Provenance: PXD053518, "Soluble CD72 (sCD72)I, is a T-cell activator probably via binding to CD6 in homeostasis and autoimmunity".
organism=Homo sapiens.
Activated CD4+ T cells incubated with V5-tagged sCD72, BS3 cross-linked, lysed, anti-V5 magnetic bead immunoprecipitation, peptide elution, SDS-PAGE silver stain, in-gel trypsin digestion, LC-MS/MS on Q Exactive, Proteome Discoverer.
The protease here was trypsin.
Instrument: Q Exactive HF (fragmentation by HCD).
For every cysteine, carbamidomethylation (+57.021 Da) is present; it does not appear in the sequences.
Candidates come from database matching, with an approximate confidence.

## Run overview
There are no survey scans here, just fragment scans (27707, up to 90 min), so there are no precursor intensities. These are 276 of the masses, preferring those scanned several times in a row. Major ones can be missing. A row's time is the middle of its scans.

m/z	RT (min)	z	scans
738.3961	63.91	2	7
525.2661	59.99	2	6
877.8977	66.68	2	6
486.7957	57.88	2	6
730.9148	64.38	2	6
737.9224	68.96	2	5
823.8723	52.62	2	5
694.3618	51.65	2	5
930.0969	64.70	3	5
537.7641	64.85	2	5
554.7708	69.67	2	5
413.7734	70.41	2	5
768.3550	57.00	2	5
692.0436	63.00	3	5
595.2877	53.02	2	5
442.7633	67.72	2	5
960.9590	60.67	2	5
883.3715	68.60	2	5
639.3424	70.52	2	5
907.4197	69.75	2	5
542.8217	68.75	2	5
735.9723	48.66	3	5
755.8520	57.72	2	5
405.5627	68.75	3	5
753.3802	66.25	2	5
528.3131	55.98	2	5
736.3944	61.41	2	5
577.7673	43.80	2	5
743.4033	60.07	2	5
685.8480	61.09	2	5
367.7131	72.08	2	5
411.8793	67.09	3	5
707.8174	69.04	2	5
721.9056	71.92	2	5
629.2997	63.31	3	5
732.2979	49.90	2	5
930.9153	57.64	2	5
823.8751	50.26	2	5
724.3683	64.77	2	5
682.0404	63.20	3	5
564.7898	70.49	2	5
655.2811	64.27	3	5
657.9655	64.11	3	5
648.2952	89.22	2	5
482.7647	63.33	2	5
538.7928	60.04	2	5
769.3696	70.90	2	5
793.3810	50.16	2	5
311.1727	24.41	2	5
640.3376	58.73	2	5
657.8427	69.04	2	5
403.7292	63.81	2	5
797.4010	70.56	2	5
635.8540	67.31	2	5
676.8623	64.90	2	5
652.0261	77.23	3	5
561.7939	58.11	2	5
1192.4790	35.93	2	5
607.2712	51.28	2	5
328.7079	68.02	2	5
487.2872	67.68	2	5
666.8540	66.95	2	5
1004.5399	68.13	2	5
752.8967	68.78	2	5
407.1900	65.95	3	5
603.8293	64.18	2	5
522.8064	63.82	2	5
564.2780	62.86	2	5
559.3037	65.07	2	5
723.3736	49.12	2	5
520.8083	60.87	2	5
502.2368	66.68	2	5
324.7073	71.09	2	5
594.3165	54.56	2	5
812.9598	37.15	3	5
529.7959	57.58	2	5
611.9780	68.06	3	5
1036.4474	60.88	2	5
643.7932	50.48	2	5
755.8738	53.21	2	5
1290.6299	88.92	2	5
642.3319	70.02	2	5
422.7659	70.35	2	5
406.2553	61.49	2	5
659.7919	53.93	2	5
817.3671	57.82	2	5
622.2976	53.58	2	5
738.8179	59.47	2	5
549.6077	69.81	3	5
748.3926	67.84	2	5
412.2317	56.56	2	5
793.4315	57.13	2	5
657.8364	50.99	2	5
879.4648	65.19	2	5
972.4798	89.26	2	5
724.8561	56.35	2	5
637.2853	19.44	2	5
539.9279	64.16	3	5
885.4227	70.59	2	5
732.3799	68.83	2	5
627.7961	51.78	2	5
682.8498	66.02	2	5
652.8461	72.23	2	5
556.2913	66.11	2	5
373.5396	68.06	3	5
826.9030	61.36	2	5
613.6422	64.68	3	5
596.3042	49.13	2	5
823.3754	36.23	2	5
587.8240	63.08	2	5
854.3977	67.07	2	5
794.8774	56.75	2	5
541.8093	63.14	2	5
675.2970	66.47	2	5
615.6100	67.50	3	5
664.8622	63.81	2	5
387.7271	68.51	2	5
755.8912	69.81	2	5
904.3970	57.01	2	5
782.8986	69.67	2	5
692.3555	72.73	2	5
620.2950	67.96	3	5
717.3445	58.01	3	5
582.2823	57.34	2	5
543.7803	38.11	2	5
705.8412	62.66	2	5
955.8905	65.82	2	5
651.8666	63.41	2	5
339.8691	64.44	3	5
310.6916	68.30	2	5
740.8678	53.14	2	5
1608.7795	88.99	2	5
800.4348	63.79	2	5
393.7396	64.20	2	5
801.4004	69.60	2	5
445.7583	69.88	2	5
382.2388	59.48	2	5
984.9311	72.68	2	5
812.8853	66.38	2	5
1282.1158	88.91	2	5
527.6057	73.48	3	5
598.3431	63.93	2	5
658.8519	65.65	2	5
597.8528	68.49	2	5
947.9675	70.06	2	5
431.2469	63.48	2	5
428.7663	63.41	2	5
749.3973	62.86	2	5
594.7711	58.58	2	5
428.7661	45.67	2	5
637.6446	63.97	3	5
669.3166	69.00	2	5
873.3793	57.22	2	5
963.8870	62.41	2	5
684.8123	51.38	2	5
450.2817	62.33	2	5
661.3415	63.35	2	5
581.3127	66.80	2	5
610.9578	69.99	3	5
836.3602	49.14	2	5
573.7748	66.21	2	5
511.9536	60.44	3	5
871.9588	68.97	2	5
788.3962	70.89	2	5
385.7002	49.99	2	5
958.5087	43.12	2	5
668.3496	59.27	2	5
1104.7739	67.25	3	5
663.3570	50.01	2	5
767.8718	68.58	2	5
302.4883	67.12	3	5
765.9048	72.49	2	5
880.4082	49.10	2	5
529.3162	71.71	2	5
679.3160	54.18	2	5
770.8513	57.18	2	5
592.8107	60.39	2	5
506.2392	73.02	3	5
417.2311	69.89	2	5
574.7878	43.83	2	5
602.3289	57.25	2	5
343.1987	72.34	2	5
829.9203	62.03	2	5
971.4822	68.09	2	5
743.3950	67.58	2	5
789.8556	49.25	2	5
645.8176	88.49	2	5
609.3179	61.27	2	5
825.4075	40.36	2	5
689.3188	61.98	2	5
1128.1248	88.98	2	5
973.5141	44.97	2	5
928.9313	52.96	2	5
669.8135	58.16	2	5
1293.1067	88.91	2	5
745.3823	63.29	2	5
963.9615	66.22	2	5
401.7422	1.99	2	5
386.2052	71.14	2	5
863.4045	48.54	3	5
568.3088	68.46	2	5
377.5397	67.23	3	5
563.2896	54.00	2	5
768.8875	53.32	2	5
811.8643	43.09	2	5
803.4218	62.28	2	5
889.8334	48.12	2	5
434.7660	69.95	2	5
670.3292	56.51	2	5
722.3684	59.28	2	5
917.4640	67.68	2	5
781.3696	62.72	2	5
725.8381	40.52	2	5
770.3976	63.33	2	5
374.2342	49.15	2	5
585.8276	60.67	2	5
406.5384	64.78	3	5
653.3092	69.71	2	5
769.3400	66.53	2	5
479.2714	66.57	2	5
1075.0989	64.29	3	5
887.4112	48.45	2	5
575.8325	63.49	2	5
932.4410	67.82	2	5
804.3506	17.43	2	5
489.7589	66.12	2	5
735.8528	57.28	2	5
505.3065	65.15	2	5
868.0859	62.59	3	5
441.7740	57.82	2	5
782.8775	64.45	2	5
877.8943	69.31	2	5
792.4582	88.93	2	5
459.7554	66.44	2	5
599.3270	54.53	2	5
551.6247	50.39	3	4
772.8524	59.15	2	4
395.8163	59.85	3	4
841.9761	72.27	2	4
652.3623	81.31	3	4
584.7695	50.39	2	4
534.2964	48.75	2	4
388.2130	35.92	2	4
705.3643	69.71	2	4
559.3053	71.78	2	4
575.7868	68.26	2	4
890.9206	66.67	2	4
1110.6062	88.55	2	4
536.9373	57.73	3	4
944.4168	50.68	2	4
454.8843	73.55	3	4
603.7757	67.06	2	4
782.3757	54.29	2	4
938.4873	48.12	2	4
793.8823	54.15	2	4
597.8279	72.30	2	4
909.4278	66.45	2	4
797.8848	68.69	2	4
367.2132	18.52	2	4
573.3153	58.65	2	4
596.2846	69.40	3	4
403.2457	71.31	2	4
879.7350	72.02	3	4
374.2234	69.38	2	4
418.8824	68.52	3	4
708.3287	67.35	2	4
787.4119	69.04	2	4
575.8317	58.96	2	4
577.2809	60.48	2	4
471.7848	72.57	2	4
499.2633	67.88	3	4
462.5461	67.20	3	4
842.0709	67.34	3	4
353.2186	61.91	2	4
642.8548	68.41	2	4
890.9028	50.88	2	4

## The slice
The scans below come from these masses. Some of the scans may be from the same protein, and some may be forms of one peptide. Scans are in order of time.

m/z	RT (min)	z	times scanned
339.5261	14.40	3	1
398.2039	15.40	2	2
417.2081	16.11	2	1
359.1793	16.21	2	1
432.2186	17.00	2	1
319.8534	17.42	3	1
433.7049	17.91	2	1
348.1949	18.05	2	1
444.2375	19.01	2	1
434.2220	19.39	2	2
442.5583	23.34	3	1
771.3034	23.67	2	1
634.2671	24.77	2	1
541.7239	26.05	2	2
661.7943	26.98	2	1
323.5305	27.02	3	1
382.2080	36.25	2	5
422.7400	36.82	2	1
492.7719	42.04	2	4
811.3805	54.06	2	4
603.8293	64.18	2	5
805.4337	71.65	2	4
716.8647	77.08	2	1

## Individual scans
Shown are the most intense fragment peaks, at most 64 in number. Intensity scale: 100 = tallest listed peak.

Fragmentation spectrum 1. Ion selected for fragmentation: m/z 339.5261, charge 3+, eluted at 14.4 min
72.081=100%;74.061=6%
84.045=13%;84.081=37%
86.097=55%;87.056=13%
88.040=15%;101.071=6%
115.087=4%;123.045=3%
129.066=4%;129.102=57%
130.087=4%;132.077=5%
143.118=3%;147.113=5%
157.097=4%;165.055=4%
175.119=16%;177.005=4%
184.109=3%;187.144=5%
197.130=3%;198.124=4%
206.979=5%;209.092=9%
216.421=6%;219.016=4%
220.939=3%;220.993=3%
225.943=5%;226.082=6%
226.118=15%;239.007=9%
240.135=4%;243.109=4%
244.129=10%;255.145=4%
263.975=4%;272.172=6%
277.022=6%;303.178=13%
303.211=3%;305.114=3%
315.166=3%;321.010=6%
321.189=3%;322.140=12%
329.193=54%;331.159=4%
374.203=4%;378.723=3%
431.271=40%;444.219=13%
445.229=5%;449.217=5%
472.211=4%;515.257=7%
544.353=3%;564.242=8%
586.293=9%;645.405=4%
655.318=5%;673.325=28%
Match: NQQTIGARK selected as M+1
Confidence in the match: 0.75
Competing matches: none in contention
Source protein: eIF5-mimic protein 2 (BZW1, Q7L1Q6), if the peptide is right
Peak identities: 74.061 y_1 2+ | 84.045 imm(Q-NH3) | 84.081 imm(K-NH3) | 86.097 imm(L/I) | 87.056 a_1 | 101.071 imm(Q) | 129.102 y_1-H2O | 130.087 y_1-NH3 | 147.113 y_1 | 226.082 b_2-NH3 | 243.109 b_2 | 303.211 y_2 | 378.723 y_7-NH3 2+ | 431.271 y_4 | 444.219 a_4 | 472.211 b_4 | 544.353 y_5 | 645.405 y_6

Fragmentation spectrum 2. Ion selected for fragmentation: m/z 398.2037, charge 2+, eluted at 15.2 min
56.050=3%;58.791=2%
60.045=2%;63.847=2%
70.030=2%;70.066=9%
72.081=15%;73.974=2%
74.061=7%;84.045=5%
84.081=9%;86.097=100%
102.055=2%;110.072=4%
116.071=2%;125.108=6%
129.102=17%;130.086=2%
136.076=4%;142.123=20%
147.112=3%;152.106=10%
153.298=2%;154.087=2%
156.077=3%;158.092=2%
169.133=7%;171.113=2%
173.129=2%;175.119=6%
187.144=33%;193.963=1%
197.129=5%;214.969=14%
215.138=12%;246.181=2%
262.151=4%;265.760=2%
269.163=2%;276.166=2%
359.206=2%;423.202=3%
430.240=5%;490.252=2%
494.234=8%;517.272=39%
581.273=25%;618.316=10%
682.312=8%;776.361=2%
Match: LTSAM(ox)TR
Confidence in the match: 0.99
Competing matches: none in contention
Source protein: Rho guanine nucleotide exchange factor 1 (ARHGEF1, Q92888)
Peak identities: 60.045 imm(S) | 74.061 imm(T) | 86.097 imm(L/I) | 158.092 y_1-NH3 | 175.119 y_1 | 187.144 a_2 | 197.129 b_2-H2O | 215.138 b_2 | 276.166 y_2 | 359.206 y_3-CH4SO | 423.202 y_3 | 430.240 y_4-CH4SO | 494.234 y_4 | 517.272 y_5-CH4SO | 581.273 y_5 | 618.316 y_6-CH4SO | 682.312 y_6

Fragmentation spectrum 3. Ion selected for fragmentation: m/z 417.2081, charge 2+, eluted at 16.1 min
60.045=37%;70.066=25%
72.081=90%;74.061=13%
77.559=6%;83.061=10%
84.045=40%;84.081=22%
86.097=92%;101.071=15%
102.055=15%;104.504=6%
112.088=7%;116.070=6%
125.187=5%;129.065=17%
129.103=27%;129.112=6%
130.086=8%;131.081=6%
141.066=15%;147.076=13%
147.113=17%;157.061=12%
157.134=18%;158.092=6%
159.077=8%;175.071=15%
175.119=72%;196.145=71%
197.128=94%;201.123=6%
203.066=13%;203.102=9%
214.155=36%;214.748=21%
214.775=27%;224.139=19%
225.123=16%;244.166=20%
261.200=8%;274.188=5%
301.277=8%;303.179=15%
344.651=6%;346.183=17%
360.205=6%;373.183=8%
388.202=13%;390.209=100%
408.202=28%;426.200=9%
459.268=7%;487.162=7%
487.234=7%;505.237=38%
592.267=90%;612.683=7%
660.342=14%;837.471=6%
Match: QLSDSQR
Confidence in the match: 0.99
Competing matches: none in contention
Source protein: Rho GTPase-activating protein 25 (ARHGAP25, P42331)
Peak identities: 60.045 imm(S) | 84.045 imm(Q-NH3) | 86.097 imm(L/I) | 101.071 a_1 | 112.088 imm(R-NH3) | 129.112 imm(R) | 158.092 y_1-NH3 | 175.071 int. SD-CO | 175.119 y_1 | 201.123 int. LS | 203.066 int. SD | 214.155 a_2 | 224.139 b_2-H2O | 225.123 b_2-NH3 | 303.179 y_2 | 373.183 y_3-NH3 | 390.209 y_3 | 408.202 prec-H2O 2+ | 426.200 b_4-H2O | 505.237 y_4 | 592.267 y_5

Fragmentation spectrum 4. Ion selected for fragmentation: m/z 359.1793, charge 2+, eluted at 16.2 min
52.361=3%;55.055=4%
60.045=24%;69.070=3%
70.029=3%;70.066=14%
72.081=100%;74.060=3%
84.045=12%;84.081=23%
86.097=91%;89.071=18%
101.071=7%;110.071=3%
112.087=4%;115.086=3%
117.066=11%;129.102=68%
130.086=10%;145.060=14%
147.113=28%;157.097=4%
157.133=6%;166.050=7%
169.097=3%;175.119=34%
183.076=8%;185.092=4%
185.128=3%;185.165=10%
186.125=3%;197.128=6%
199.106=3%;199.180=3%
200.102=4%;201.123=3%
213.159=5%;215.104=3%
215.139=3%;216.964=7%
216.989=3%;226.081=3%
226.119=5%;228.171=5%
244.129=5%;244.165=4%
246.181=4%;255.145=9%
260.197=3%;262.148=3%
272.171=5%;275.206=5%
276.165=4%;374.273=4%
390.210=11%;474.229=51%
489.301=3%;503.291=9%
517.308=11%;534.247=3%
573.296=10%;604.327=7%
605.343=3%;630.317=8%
Match: SGVDSPR
Confidence in the match: 0.95
Competing matches: none in contention
Source protein: WAS/WASL-interacting protein family member 1 (WIPF1, O43516)
Peak identities: 60.045 a_1 | 70.066 imm(P) | 72.081 imm(V) | 112.087 imm(R-NH3) | 117.066 a_2 | 145.060 b_2 | 175.119 y_1 | 226.119 b_3-H2O | 244.129 b_3 | 255.145 y_2-NH3 | 272.171 y_2 | 474.229 y_4 | 573.296 y_5 | 630.317 y_6

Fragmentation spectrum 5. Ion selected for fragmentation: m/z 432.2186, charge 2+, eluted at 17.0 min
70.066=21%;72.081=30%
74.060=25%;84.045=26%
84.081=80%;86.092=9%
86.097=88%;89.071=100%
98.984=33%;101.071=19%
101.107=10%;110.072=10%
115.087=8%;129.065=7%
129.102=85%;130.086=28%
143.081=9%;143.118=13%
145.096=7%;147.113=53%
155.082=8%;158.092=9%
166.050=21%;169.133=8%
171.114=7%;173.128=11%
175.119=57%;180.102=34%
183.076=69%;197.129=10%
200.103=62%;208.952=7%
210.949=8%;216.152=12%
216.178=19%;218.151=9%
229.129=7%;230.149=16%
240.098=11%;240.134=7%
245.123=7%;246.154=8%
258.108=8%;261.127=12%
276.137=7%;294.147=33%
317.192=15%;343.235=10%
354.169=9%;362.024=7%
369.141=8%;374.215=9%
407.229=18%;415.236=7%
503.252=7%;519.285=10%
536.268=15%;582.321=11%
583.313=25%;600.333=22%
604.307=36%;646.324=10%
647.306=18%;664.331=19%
Match: AQQELM(ox)K
Confidence in the match: 0.99
Competing matches: none in contention
Source protein: Rho GTPase-activating protein 25 (ARHGAP25, P42331)
Peak identities: 84.045 imm(E-H2O) | 84.081 imm(K-NH3) | 86.097 imm(L/I) | 101.071 imm(Q) | 101.107 imm(K) | 129.102 y_1-H2O | 130.086 y_1-NH3 | 147.113 y_1 | 183.076 b_2-NH3 | 200.103 b_2 | 230.149 y_2-CH4SO | 276.137 y_2-H2O | 294.147 y_2 | 343.235 y_3-CH4SO | 407.229 y_3 | 536.268 y_4 | 600.333 y_5-CH4SO | 646.324 y_5-H2O | 647.306 y_5-NH3 | 664.331 y_5

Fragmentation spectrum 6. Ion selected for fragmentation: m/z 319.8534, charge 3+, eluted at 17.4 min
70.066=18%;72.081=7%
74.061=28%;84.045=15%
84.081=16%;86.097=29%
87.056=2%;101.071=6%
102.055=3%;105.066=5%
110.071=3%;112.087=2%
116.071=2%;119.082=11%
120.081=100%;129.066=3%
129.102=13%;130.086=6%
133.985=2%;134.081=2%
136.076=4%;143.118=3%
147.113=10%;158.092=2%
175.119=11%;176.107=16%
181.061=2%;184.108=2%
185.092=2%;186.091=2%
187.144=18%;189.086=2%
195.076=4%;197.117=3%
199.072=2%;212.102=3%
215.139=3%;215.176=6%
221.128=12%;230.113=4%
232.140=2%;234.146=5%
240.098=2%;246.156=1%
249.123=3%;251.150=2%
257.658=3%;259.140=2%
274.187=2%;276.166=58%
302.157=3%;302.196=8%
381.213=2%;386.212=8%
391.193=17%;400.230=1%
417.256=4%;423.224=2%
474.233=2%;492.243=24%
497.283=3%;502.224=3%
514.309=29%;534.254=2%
Match: TQTLPNRK
Confidence in the match: 0.95
Competing matches: none in contention
Source protein: Rho GTPase-activating protein 25 (ARHGAP25, P42331)
Peak identities: 70.066 imm(P) | 74.061 y_1 2+ | 84.045 imm(Q-NH3) | 84.081 imm(K-NH3) | 86.097 imm(L/I) | 87.056 imm(N) | 101.071 imm(Q) | 112.087 imm(R-NH3) | 129.102 y_1-H2O | 130.086 y_1-NH3 | 147.113 y_1 | 212.102 b_2-H2O | 230.113 b_2 | 257.658 y_4 2+ | 400.230 y_3-NH3 | 417.256 y_3 | 497.283 y_4-NH3 | 514.309 y_4

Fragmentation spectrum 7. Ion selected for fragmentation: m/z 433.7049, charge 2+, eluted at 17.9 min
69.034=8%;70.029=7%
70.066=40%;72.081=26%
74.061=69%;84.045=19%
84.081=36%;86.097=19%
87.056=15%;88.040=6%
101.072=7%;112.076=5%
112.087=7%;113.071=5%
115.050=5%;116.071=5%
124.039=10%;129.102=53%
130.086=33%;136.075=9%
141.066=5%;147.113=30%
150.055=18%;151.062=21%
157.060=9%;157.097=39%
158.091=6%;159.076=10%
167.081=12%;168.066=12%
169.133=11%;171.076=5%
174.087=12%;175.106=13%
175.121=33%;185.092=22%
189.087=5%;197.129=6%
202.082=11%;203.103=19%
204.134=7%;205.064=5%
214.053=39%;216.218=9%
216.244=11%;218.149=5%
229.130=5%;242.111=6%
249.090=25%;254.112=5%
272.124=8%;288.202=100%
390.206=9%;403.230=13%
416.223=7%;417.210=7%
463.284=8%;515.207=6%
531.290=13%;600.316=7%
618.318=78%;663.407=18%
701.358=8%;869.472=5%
Match: TM(ox)SQDLR
Confidence in the match: 0.99
Competing matches: none in contention
Source protein: Rho GTPase-activating protein 25 (ARHGAP25, P42331)
Peak identities: 74.061 a_1 | 84.045 imm(Q-NH3) | 86.097 imm(L/I) | 88.040 imm(D) | 101.072 imm(Q) | 112.087 imm(R-NH3) | 158.091 y_1-NH3 | 175.121 y_1 | 185.092 b_2-CH4SO | 249.090 b_2 | 272.124 b_3-CH4SO | 288.202 y_2 | 403.230 y_3 | 515.207 b_5-CH4SO | 531.290 y_4 | 600.316 y_5-H2O | 618.318 y_5 | 701.358 y_6-CH4SO

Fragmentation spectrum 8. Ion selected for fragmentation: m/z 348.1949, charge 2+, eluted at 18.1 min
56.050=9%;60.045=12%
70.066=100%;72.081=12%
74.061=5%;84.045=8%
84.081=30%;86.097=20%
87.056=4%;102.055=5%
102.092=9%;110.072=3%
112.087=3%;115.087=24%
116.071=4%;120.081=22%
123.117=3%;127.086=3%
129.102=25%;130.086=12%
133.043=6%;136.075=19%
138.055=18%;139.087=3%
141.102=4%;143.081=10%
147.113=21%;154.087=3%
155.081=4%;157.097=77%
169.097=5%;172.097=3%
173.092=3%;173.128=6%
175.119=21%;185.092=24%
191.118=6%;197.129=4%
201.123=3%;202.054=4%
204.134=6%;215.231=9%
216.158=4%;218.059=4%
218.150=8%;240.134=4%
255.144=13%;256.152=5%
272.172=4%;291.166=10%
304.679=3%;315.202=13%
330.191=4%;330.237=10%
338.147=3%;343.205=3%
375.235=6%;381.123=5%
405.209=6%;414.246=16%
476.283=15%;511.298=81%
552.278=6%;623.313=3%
Match: SPPAPAR
Confidence in the match: 0.85
Competing matches: SPPAAPR (confidence 0.05)
These differ by one swap of neighbours.
Source protein: OTU domain-containing protein 7A (OTUD7A, Q8TE49) (or a close relative)
Peak identities, taking the likeliest candidate: 60.045 a_1 | 70.066 imm(P) | 112.087 imm(R-NH3) | 141.102 int. PA-CO | 157.097 a_2 | 169.097 int. PA | 175.119 y_1 | 185.092 b_2 | 240.134 int. APA | 256.152 y_5 2+ | 304.679 y_6 2+ | 343.205 y_3 | 414.246 y_4 | 511.298 y_5

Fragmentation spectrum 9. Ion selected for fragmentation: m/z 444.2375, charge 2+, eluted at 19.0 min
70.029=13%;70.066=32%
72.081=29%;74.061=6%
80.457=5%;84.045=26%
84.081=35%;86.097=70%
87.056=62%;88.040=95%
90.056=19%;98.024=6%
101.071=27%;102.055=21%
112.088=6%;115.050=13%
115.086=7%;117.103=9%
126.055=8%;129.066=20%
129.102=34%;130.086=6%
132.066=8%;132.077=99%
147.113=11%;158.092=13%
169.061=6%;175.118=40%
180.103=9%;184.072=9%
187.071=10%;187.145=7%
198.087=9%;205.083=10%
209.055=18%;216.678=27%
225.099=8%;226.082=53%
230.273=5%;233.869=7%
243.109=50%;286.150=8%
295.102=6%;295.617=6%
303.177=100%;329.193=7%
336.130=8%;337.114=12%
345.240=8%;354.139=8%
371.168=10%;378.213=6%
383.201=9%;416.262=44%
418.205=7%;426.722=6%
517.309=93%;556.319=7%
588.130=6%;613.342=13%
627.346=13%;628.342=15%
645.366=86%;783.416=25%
Match: NQQTIGAR
Confidence in the match: 0.99
Competing matches: none in contention
Source protein: eIF5-mimic protein 2 (BZW1, Q7L1Q6)
Peak identities: 74.061 imm(T) | 84.045 imm(Q-NH3) | 86.097 imm(L/I) | 87.056 a_1 | 101.071 imm(Q) | 112.088 imm(R-NH3) | 129.066 int. GA | 158.092 y_1-NH3 | 175.118 y_1 | 225.099 b_2-H2O | 226.082 b_2-NH3 | 243.109 b_2 | 286.150 y_3-NH3 | 303.177 y_3 | 354.139 b_3-NH3 | 371.168 b_3 | 378.213 y_7-H2O 2+ | 416.262 y_4 | 517.309 y_5 | 628.342 y_6-NH3 | 645.366 y_6

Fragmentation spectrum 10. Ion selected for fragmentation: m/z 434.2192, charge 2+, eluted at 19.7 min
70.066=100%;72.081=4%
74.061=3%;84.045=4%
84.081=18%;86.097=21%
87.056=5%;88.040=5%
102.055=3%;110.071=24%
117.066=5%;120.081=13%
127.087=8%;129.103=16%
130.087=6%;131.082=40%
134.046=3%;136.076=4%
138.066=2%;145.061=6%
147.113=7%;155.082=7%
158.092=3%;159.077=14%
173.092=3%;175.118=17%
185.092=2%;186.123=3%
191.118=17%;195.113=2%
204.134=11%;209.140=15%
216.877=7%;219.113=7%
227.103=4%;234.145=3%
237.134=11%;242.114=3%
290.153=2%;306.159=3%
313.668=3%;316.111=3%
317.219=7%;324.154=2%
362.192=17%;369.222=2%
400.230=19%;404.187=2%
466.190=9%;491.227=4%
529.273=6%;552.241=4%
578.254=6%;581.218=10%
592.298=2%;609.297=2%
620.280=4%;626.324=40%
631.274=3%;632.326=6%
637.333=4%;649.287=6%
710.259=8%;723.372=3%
Match: SGPPEPQR
Confidence in the match: 0.99
Competing matches: none in contention
Source protein: WAS/WASL-interacting protein family member 1 (WIPF1, O43516)
Peak identities: 70.066 imm(P) | 84.045 imm(E-H2O) | 102.055 imm(E) | 117.066 a_2 | 145.061 b_2 | 158.092 y_1-NH3 | 175.118 y_1 | 242.114 b_3 | 313.668 y_5 2+ | 324.154 int. PPE | 362.192 y_6 2+ | 400.230 y_3 | 529.273 y_4 | 609.297 y_5-NH3 | 626.324 y_5 | 723.372 y_6

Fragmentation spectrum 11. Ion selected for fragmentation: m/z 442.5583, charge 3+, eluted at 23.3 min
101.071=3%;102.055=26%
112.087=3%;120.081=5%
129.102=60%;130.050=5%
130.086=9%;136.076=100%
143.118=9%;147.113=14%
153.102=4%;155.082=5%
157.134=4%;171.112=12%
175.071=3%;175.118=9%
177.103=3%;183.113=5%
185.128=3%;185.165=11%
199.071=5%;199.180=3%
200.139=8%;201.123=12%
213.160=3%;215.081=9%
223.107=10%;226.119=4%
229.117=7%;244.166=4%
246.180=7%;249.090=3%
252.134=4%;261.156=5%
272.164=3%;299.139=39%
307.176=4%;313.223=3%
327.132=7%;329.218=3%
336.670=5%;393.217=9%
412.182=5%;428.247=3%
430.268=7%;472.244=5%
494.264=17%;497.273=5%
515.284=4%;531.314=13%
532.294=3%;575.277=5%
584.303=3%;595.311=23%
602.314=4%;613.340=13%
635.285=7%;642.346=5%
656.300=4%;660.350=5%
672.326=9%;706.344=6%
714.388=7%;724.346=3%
Match: AKLDSSETTM(ox)VK
Confidence in the match: 0.99
Competing matches: none in contention
Source protein: SUMO-activating enzyme subunit 1 (SAE1, Q9UBE0)
Peak identities: 102.055 imm(E) | 129.102 y_1-H2O | 130.086 y_1-NH3 | 147.113 y_1 | 183.113 b_2-NH3 | 200.139 b_2 | 246.180 y_2 | 313.223 b_3 | 329.218 y_3-CH4SO | 393.217 y_3 | 428.247 b_4 | 430.268 y_4-CH4SO | 494.264 y_4 | 497.273 b_5-H2O | 515.284 b_5 | 531.314 y_5-CH4SO | 584.303 b_6-H2O | 595.311 y_5 | 602.314 b_6 | 706.344 y_6-H2O

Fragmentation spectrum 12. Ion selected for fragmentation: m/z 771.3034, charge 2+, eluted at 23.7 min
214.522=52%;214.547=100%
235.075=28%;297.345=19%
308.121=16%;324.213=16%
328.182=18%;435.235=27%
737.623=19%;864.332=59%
Match: M(ox)SGADTVGDDDEASR
Confidence in the match: 0.60
Competing matches: none in contention
Source protein: Regulator of G-protein signaling 3 (RGS3, P49796), if the peptide is right
Peak identities: 235.075 b_2 | 864.332 y_8

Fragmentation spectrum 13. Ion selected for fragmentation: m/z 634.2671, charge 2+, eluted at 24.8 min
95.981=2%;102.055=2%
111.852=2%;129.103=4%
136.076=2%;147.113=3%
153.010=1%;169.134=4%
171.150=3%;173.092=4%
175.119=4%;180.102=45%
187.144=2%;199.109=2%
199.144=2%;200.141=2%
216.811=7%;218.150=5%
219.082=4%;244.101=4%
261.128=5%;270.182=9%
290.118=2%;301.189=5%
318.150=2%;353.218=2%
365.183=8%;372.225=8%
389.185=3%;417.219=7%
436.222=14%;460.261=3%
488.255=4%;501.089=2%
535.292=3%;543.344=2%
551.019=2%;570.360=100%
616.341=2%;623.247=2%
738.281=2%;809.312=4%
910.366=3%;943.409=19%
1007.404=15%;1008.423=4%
Match: LM(ox)PTADDDM(ox)AR
Confidence in the match: 0.90
Competing matches: none in contention
Source protein: Ubiquitin carboxyl-terminal hydrolase 24 (USP24, Q9UPU5)
Peak identities: 175.119 y_1 | 261.128 b_2 | 623.247 y_5 | 738.281 y_6 | 809.312 y_7 | 910.366 y_8 | 943.409 y_9-CH4SO | 1007.404 y_9

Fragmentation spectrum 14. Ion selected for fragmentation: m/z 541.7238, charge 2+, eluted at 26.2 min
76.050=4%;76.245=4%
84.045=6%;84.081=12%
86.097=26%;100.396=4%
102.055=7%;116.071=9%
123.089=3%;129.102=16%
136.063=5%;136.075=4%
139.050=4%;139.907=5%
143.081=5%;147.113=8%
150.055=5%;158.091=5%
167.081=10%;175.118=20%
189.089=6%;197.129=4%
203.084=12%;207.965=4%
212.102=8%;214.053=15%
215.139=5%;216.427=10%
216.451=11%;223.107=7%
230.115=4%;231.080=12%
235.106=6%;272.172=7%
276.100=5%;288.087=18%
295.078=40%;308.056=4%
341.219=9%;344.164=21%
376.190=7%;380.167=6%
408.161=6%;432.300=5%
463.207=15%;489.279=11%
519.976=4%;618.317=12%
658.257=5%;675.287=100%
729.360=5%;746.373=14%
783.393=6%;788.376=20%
Match: M(ox)M(ox)IPDCQR
Confidence in the match: 0.98
Competing matches: none in contention
Source protein: Tubulin-specific chaperone A (TBCA, O75347)
Peak identities: 84.045 imm(Q-NH3) | 86.097 imm(L/I) | 158.091 y_1-NH3 | 175.118 y_1 | 231.080 b_2-CH4SO | 295.078 b_2 | 344.164 b_3-CH4SO | 380.167 a_3 | 408.161 b_3 | 463.207 y_3 | 658.257 y_5-NH3 | 675.287 y_5 | 788.376 y_6

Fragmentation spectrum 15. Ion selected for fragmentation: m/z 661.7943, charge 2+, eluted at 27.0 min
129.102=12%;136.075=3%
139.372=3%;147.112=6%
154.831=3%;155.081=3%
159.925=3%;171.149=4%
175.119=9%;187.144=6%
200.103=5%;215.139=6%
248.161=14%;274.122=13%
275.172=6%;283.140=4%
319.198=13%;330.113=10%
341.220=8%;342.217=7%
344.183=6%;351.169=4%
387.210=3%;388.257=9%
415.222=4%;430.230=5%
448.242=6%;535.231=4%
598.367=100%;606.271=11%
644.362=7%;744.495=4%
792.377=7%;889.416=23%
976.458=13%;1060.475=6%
Match: QAM(ox)SPSVAECAR
Confidence in the match: 0.99
Competing matches: none in contention
Source protein: E3 ubiquitin-protein ligase MYCBP2 (MYCBP2, O75592)
Peak identities: 175.119 y_1 | 200.103 b_2 | 283.140 b_3-CH4SO | 330.113 b_3-NH3 | 535.231 y_4 | 606.271 y_5 | 792.377 y_7 | 889.416 y_8 | 976.458 y_9

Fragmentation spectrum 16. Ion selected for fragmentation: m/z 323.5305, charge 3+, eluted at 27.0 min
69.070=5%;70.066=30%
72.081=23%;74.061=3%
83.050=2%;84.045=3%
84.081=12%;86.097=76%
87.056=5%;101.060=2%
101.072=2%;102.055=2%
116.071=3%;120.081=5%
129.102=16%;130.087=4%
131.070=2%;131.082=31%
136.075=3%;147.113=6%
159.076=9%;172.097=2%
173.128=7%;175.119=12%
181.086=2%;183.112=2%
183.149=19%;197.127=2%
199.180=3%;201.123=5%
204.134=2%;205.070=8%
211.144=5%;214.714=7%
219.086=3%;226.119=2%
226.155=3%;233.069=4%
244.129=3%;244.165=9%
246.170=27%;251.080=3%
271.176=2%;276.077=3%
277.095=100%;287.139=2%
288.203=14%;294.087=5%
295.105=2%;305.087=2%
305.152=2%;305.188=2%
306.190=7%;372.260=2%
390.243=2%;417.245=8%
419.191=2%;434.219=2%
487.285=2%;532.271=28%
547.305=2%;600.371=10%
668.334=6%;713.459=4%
Match: SAPILDKPK
Confidence in the match: 0.99
Competing matches: none in contention
Source protein: WAS/WASL-interacting protein family member 1 (WIPF1, O43516)
Peak identities: 70.066 imm(P) | 74.061 y_1 2+ | 84.081 imm(K-NH3) | 86.097 imm(L/I) | 129.102 y_1-H2O | 130.087 y_1-NH3 | 131.082 a_2 | 147.113 y_1 | 159.076 b_2 | 226.155 y_2-H2O | 244.165 y_2 | 372.260 y_3 | 487.285 y_4 | 600.371 y_5 | 713.459 y_6

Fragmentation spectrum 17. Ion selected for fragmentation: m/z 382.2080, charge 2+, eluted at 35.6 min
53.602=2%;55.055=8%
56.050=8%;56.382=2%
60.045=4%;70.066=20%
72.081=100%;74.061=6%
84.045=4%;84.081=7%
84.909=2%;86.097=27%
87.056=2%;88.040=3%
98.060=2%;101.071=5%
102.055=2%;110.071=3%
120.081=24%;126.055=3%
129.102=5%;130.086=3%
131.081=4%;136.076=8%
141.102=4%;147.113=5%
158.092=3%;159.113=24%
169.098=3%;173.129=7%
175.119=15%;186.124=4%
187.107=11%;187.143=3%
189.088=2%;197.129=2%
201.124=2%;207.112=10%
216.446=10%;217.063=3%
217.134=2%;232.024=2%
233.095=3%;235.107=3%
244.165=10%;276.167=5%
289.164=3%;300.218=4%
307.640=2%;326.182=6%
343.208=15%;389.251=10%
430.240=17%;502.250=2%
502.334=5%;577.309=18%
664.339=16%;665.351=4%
Match: VSFSPAR
Confidence in the match: 0.99
Competing matches: none in contention
Source protein: Integrin alpha-L (ITGAL, P20701) (or a close relative)
Peak identities: 60.045 imm(S) | 70.066 imm(P) | 72.081 imm(V) | 120.081 imm(F) | 158.092 y_1-NH3 | 159.113 a_2 | 169.098 b_2-H2O | 175.119 y_1 | 187.107 b_2 | 207.112 y_4-NH3 2+ | 235.107 int. SF | 326.182 y_3-NH3 | 343.208 y_3 | 430.240 y_4 | 577.309 y_5 | 664.339 y_6

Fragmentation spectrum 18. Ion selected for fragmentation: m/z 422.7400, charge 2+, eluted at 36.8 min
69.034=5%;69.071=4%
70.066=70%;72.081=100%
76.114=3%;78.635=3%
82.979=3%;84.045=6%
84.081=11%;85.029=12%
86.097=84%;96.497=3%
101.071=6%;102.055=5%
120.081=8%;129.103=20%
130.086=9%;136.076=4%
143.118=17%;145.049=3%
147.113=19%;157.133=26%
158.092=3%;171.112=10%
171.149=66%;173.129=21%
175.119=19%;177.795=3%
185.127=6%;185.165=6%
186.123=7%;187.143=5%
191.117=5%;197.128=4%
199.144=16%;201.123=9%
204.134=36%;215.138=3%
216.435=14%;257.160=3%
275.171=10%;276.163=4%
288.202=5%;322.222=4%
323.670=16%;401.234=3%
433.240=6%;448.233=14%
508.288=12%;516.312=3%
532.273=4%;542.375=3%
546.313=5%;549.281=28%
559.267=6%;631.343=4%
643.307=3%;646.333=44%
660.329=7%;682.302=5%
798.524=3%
Match: VVPTCLR
Confidence in the match: 0.98
Competing matches: none in contention
Source protein: Interferon regulatory factor 3 (IRF3, Q14653)
Peak identities: 70.066 imm(P) | 72.081 imm(V) | 86.097 imm(L/I) | 158.092 y_1-NH3 | 171.149 a_2 | 175.119 y_1 | 197.128 int. VP | 199.144 b_2 | 288.202 y_2 | 323.670 y_5 2+ | 448.233 y_3 | 549.281 y_4 | 646.333 y_5

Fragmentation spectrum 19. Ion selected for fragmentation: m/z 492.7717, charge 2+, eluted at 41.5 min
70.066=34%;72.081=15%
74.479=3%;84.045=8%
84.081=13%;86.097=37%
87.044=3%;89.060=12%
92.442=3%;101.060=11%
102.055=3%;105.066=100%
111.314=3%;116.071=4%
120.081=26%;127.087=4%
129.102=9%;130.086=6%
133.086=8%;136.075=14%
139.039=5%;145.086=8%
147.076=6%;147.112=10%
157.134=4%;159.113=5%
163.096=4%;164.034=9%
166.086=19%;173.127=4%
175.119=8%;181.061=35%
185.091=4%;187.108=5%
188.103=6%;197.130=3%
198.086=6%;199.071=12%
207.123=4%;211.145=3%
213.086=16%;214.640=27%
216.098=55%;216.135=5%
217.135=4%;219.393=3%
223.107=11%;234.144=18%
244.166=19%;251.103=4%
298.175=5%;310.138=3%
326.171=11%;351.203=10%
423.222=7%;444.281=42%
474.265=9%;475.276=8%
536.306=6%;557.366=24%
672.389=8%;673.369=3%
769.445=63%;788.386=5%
Match: SQPDLPISK
Confidence in the match: 0.99
Competing matches: none in contention
Source protein: Lymphocyte-specific protein 1 (LSP1, P33241)
Peak identities: 70.066 imm(P) | 84.045 imm(Q-NH3) | 84.081 imm(K-NH3) | 86.097 imm(L/I) | 129.102 y_1-H2O | 130.086 y_1-NH3 | 147.112 y_1 | 188.103 a_2 | 198.086 b_2-H2O | 199.071 b_2-NH3 | 216.098 b_2 | 216.135 y_2-H2O | 234.144 y_2 | 298.175 int. PIS | 326.171 int. PDL | 423.222 int. PDLP | 444.281 y_4 | 536.306 int. PDLPI | 557.366 y_5 | 672.389 y_6 | 769.445 y_7

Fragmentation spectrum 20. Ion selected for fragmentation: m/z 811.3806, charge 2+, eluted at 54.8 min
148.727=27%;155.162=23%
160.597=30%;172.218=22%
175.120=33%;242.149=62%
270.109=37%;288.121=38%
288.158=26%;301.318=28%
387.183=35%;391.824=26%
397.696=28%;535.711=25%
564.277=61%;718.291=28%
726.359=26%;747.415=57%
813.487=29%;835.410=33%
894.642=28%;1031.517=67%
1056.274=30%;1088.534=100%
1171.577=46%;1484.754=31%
Match: ASEVM(ox)GPVEAAPEYR
Confidence in the match: 0.99
Competing matches: none in contention
Source protein: U4/U6 small nuclear ribonucleoprotein Prp31 (PRPF31, Q8WWY3)
Peak identities: 175.120 y_1 | 270.109 b_3-H2O | 288.121 b_3 | 387.183 b_4 | 564.277 y_4 | 835.410 y_7 | 1031.517 y_9 | 1088.534 y_10 | 1171.577 y_11-CH4SO

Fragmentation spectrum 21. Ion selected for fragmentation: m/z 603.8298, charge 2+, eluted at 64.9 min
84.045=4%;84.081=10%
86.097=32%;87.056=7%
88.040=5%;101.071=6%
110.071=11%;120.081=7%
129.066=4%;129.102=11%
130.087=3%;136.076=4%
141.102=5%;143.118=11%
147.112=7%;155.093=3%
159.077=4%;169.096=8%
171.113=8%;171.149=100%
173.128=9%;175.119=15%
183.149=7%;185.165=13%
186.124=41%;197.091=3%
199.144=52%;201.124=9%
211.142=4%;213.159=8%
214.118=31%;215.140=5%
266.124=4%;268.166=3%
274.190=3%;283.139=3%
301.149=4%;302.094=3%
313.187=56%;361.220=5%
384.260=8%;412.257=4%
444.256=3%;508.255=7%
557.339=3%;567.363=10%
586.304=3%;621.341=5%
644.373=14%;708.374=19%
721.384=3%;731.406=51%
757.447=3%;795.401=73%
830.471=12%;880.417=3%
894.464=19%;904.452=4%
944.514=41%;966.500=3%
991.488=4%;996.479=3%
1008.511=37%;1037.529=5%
Match: VVNVSSIM(ox)SVR
Confidence in the match: 0.99
Competing matches: none in contention
Source protein: Carbonyl reductase [NADPH] 1 (CBR1, P16152)
Peak identities: 86.097 imm(L/I) | 87.056 imm(N) | 171.149 a_2 | 173.128 int. SI-CO | 175.119 y_1 | 186.124 int. VN-CO | 199.144 b_2 | 201.124 int. SI | 214.118 int. VN | 274.190 y_2 | 283.139 int. NVS-H2O | 301.149 int. NVS | 313.187 b_3 | 361.220 y_3 | 384.260 a_4 | 412.257 b_4 | 444.256 y_4-CH4SO | 508.255 y_4 | 557.339 y_5-CH4SO | 621.341 y_5 | 644.373 y_6-CH4SO | 708.374 y_6 | 731.406 y_7-CH4SO | 795.401 y_7 | 830.471 y_8-CH4SO | 894.464 y_8 | 944.514 y_9-CH4SO | 991.488 y_9-NH3 | 1008.511 y_9

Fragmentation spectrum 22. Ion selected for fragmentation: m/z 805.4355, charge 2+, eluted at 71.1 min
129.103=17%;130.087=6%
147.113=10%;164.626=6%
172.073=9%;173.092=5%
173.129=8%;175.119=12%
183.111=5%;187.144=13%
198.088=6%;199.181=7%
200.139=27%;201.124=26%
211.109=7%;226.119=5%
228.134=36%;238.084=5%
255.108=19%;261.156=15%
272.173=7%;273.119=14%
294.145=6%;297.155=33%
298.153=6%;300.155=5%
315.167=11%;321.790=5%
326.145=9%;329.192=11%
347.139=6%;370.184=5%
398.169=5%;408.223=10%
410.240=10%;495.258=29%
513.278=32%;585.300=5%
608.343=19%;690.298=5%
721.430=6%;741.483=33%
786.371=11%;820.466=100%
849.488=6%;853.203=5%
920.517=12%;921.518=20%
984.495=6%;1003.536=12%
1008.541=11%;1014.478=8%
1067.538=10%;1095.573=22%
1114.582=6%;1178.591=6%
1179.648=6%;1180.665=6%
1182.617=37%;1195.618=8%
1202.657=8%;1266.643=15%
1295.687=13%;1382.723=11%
Match: NLSLSSSTPPLPSPGR
Confidence in the match: 0.90
Competing matches: none in contention
Source protein: WAS/WASL-interacting protein family member 1 (WIPF1, O43516)
Peak identities: 173.129 int. LS-CO | 175.119 y_1 | 183.111 int. LS-H2O | 200.139 a_2 | 201.124 int. LS | 211.109 b_2-NH3 | 228.134 b_2 | 297.155 b_3-H2O | 315.167 b_3 | 329.192 y_3 | 410.240 b_4-H2O | 495.258 y_5-H2O | 513.278 y_5 | 608.343 y_6-H2O | 820.466 y_8 | 921.518 y_9 | 984.495 b_10 | 1008.541 y_10 | 1095.573 y_11 | 1182.617 y_12 | 1295.687 y_13 | 1382.723 y_14
Further peaks fit a co-eluting peptide: GNTAAQM(ox)AQILSFNK [z=2] - 147.113 y_1 | 172.073 b_2 | 261.156 y_2 | 273.119 b_3 | 408.223 y_3 | 920.517 y_8 | 1195.618 y_10 | 1266.643 y_11

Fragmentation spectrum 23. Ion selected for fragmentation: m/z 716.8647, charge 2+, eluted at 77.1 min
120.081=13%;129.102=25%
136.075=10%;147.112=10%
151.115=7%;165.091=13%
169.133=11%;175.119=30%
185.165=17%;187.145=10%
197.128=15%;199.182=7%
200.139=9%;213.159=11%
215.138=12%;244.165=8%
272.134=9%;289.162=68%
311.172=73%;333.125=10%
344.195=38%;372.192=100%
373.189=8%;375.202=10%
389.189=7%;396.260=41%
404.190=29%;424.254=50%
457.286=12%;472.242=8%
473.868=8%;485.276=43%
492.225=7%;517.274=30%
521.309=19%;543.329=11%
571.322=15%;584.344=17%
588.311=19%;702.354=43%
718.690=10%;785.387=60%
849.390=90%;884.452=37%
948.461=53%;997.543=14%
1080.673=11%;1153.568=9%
Match: (pyro)-QFILVM(ox)NALDNR
Confidence in the match: 0.99
Competing matches: none in contention
Source protein: SUMO-activating enzyme subunit 2 (UBA2, Q9UBT2)
Peak identities: 120.081 imm(F) | 175.119 y_1 | 185.165 int. LV-CO | 213.159 int. LV | 272.134 y_2-NH3 | 289.162 y_2 | 333.125 int. M(ox)NA | 344.195 a_3 | 372.192 b_3 | 404.190 y_3 | 485.276 b_4 | 517.274 y_4 | 584.344 b_5 | 588.311 y_5 | 702.354 y_6 | 785.387 y_7-CH4SO | 849.390 y_7 | 948.461 y_8 | 997.543 y_9-CH4SO

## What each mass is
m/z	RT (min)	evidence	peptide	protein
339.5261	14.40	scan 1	NQQTIGARK selected as M+1 (uncertain)	BZW1, if the peptide is right
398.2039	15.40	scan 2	LTSAM(ox)TR	ARHGEF1
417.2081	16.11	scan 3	QLSDSQR	ARHGAP25
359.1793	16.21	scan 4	SGVDSPR	WIPF1
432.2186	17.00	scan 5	AQQELM(ox)K	ARHGAP25
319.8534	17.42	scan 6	TQTLPNRK	ARHGAP25
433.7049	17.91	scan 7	TM(ox)SQDLR	ARHGAP25
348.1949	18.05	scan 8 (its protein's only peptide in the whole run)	SPPAPAR	OTUD7A (or a close relative) (rests on one peptide)
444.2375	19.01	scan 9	NQQTIGAR	BZW1
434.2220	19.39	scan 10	SGPPEPQR	WIPF1
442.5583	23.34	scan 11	AKLDSSETTM(ox)VK	SAE1
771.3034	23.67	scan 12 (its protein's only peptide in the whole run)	M(ox)SGADTVGDDDEASR (uncertain)	RGS3, if the peptide is right (rests on one peptide)
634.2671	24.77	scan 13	LM(ox)PTADDDM(ox)AR	USP24
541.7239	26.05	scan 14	M(ox)M(ox)IPDCQR	TBCA
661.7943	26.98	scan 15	QAM(ox)SPSVAECAR	MYCBP2
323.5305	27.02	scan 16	SAPILDKPK	WIPF1
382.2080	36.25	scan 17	VSFSPAR	ITGAL (or a close relative)
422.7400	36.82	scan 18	VVPTCLR	IRF3
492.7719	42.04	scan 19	SQPDLPISK	LSP1
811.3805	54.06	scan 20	ASEVM(ox)GPVEAAPEYR	PRPF31
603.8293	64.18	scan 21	VVNVSSIM(ox)SVR	CBR1
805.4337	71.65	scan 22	NLSLSSSTPPLPSPGR	WIPF1
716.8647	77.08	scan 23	(pyro)-QFILVM(ox)NALDNR	UBA2

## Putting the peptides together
- Scans 3, 5, 6 and 7: 4 peptides of Rho GTPase-activating protein 25 (ARHGAP25, P42331). These scans cover residues 269-275, 440-447 and 485-498 of its 645 residues.
- Scans 4, 10, 16 and 22: 4 peptides of WAS/WASL-interacting protein family member 1 (WIPF1, O43516). These scans cover residues 55-63, 159-166, 338-353 and 405-411 of its 503 residues.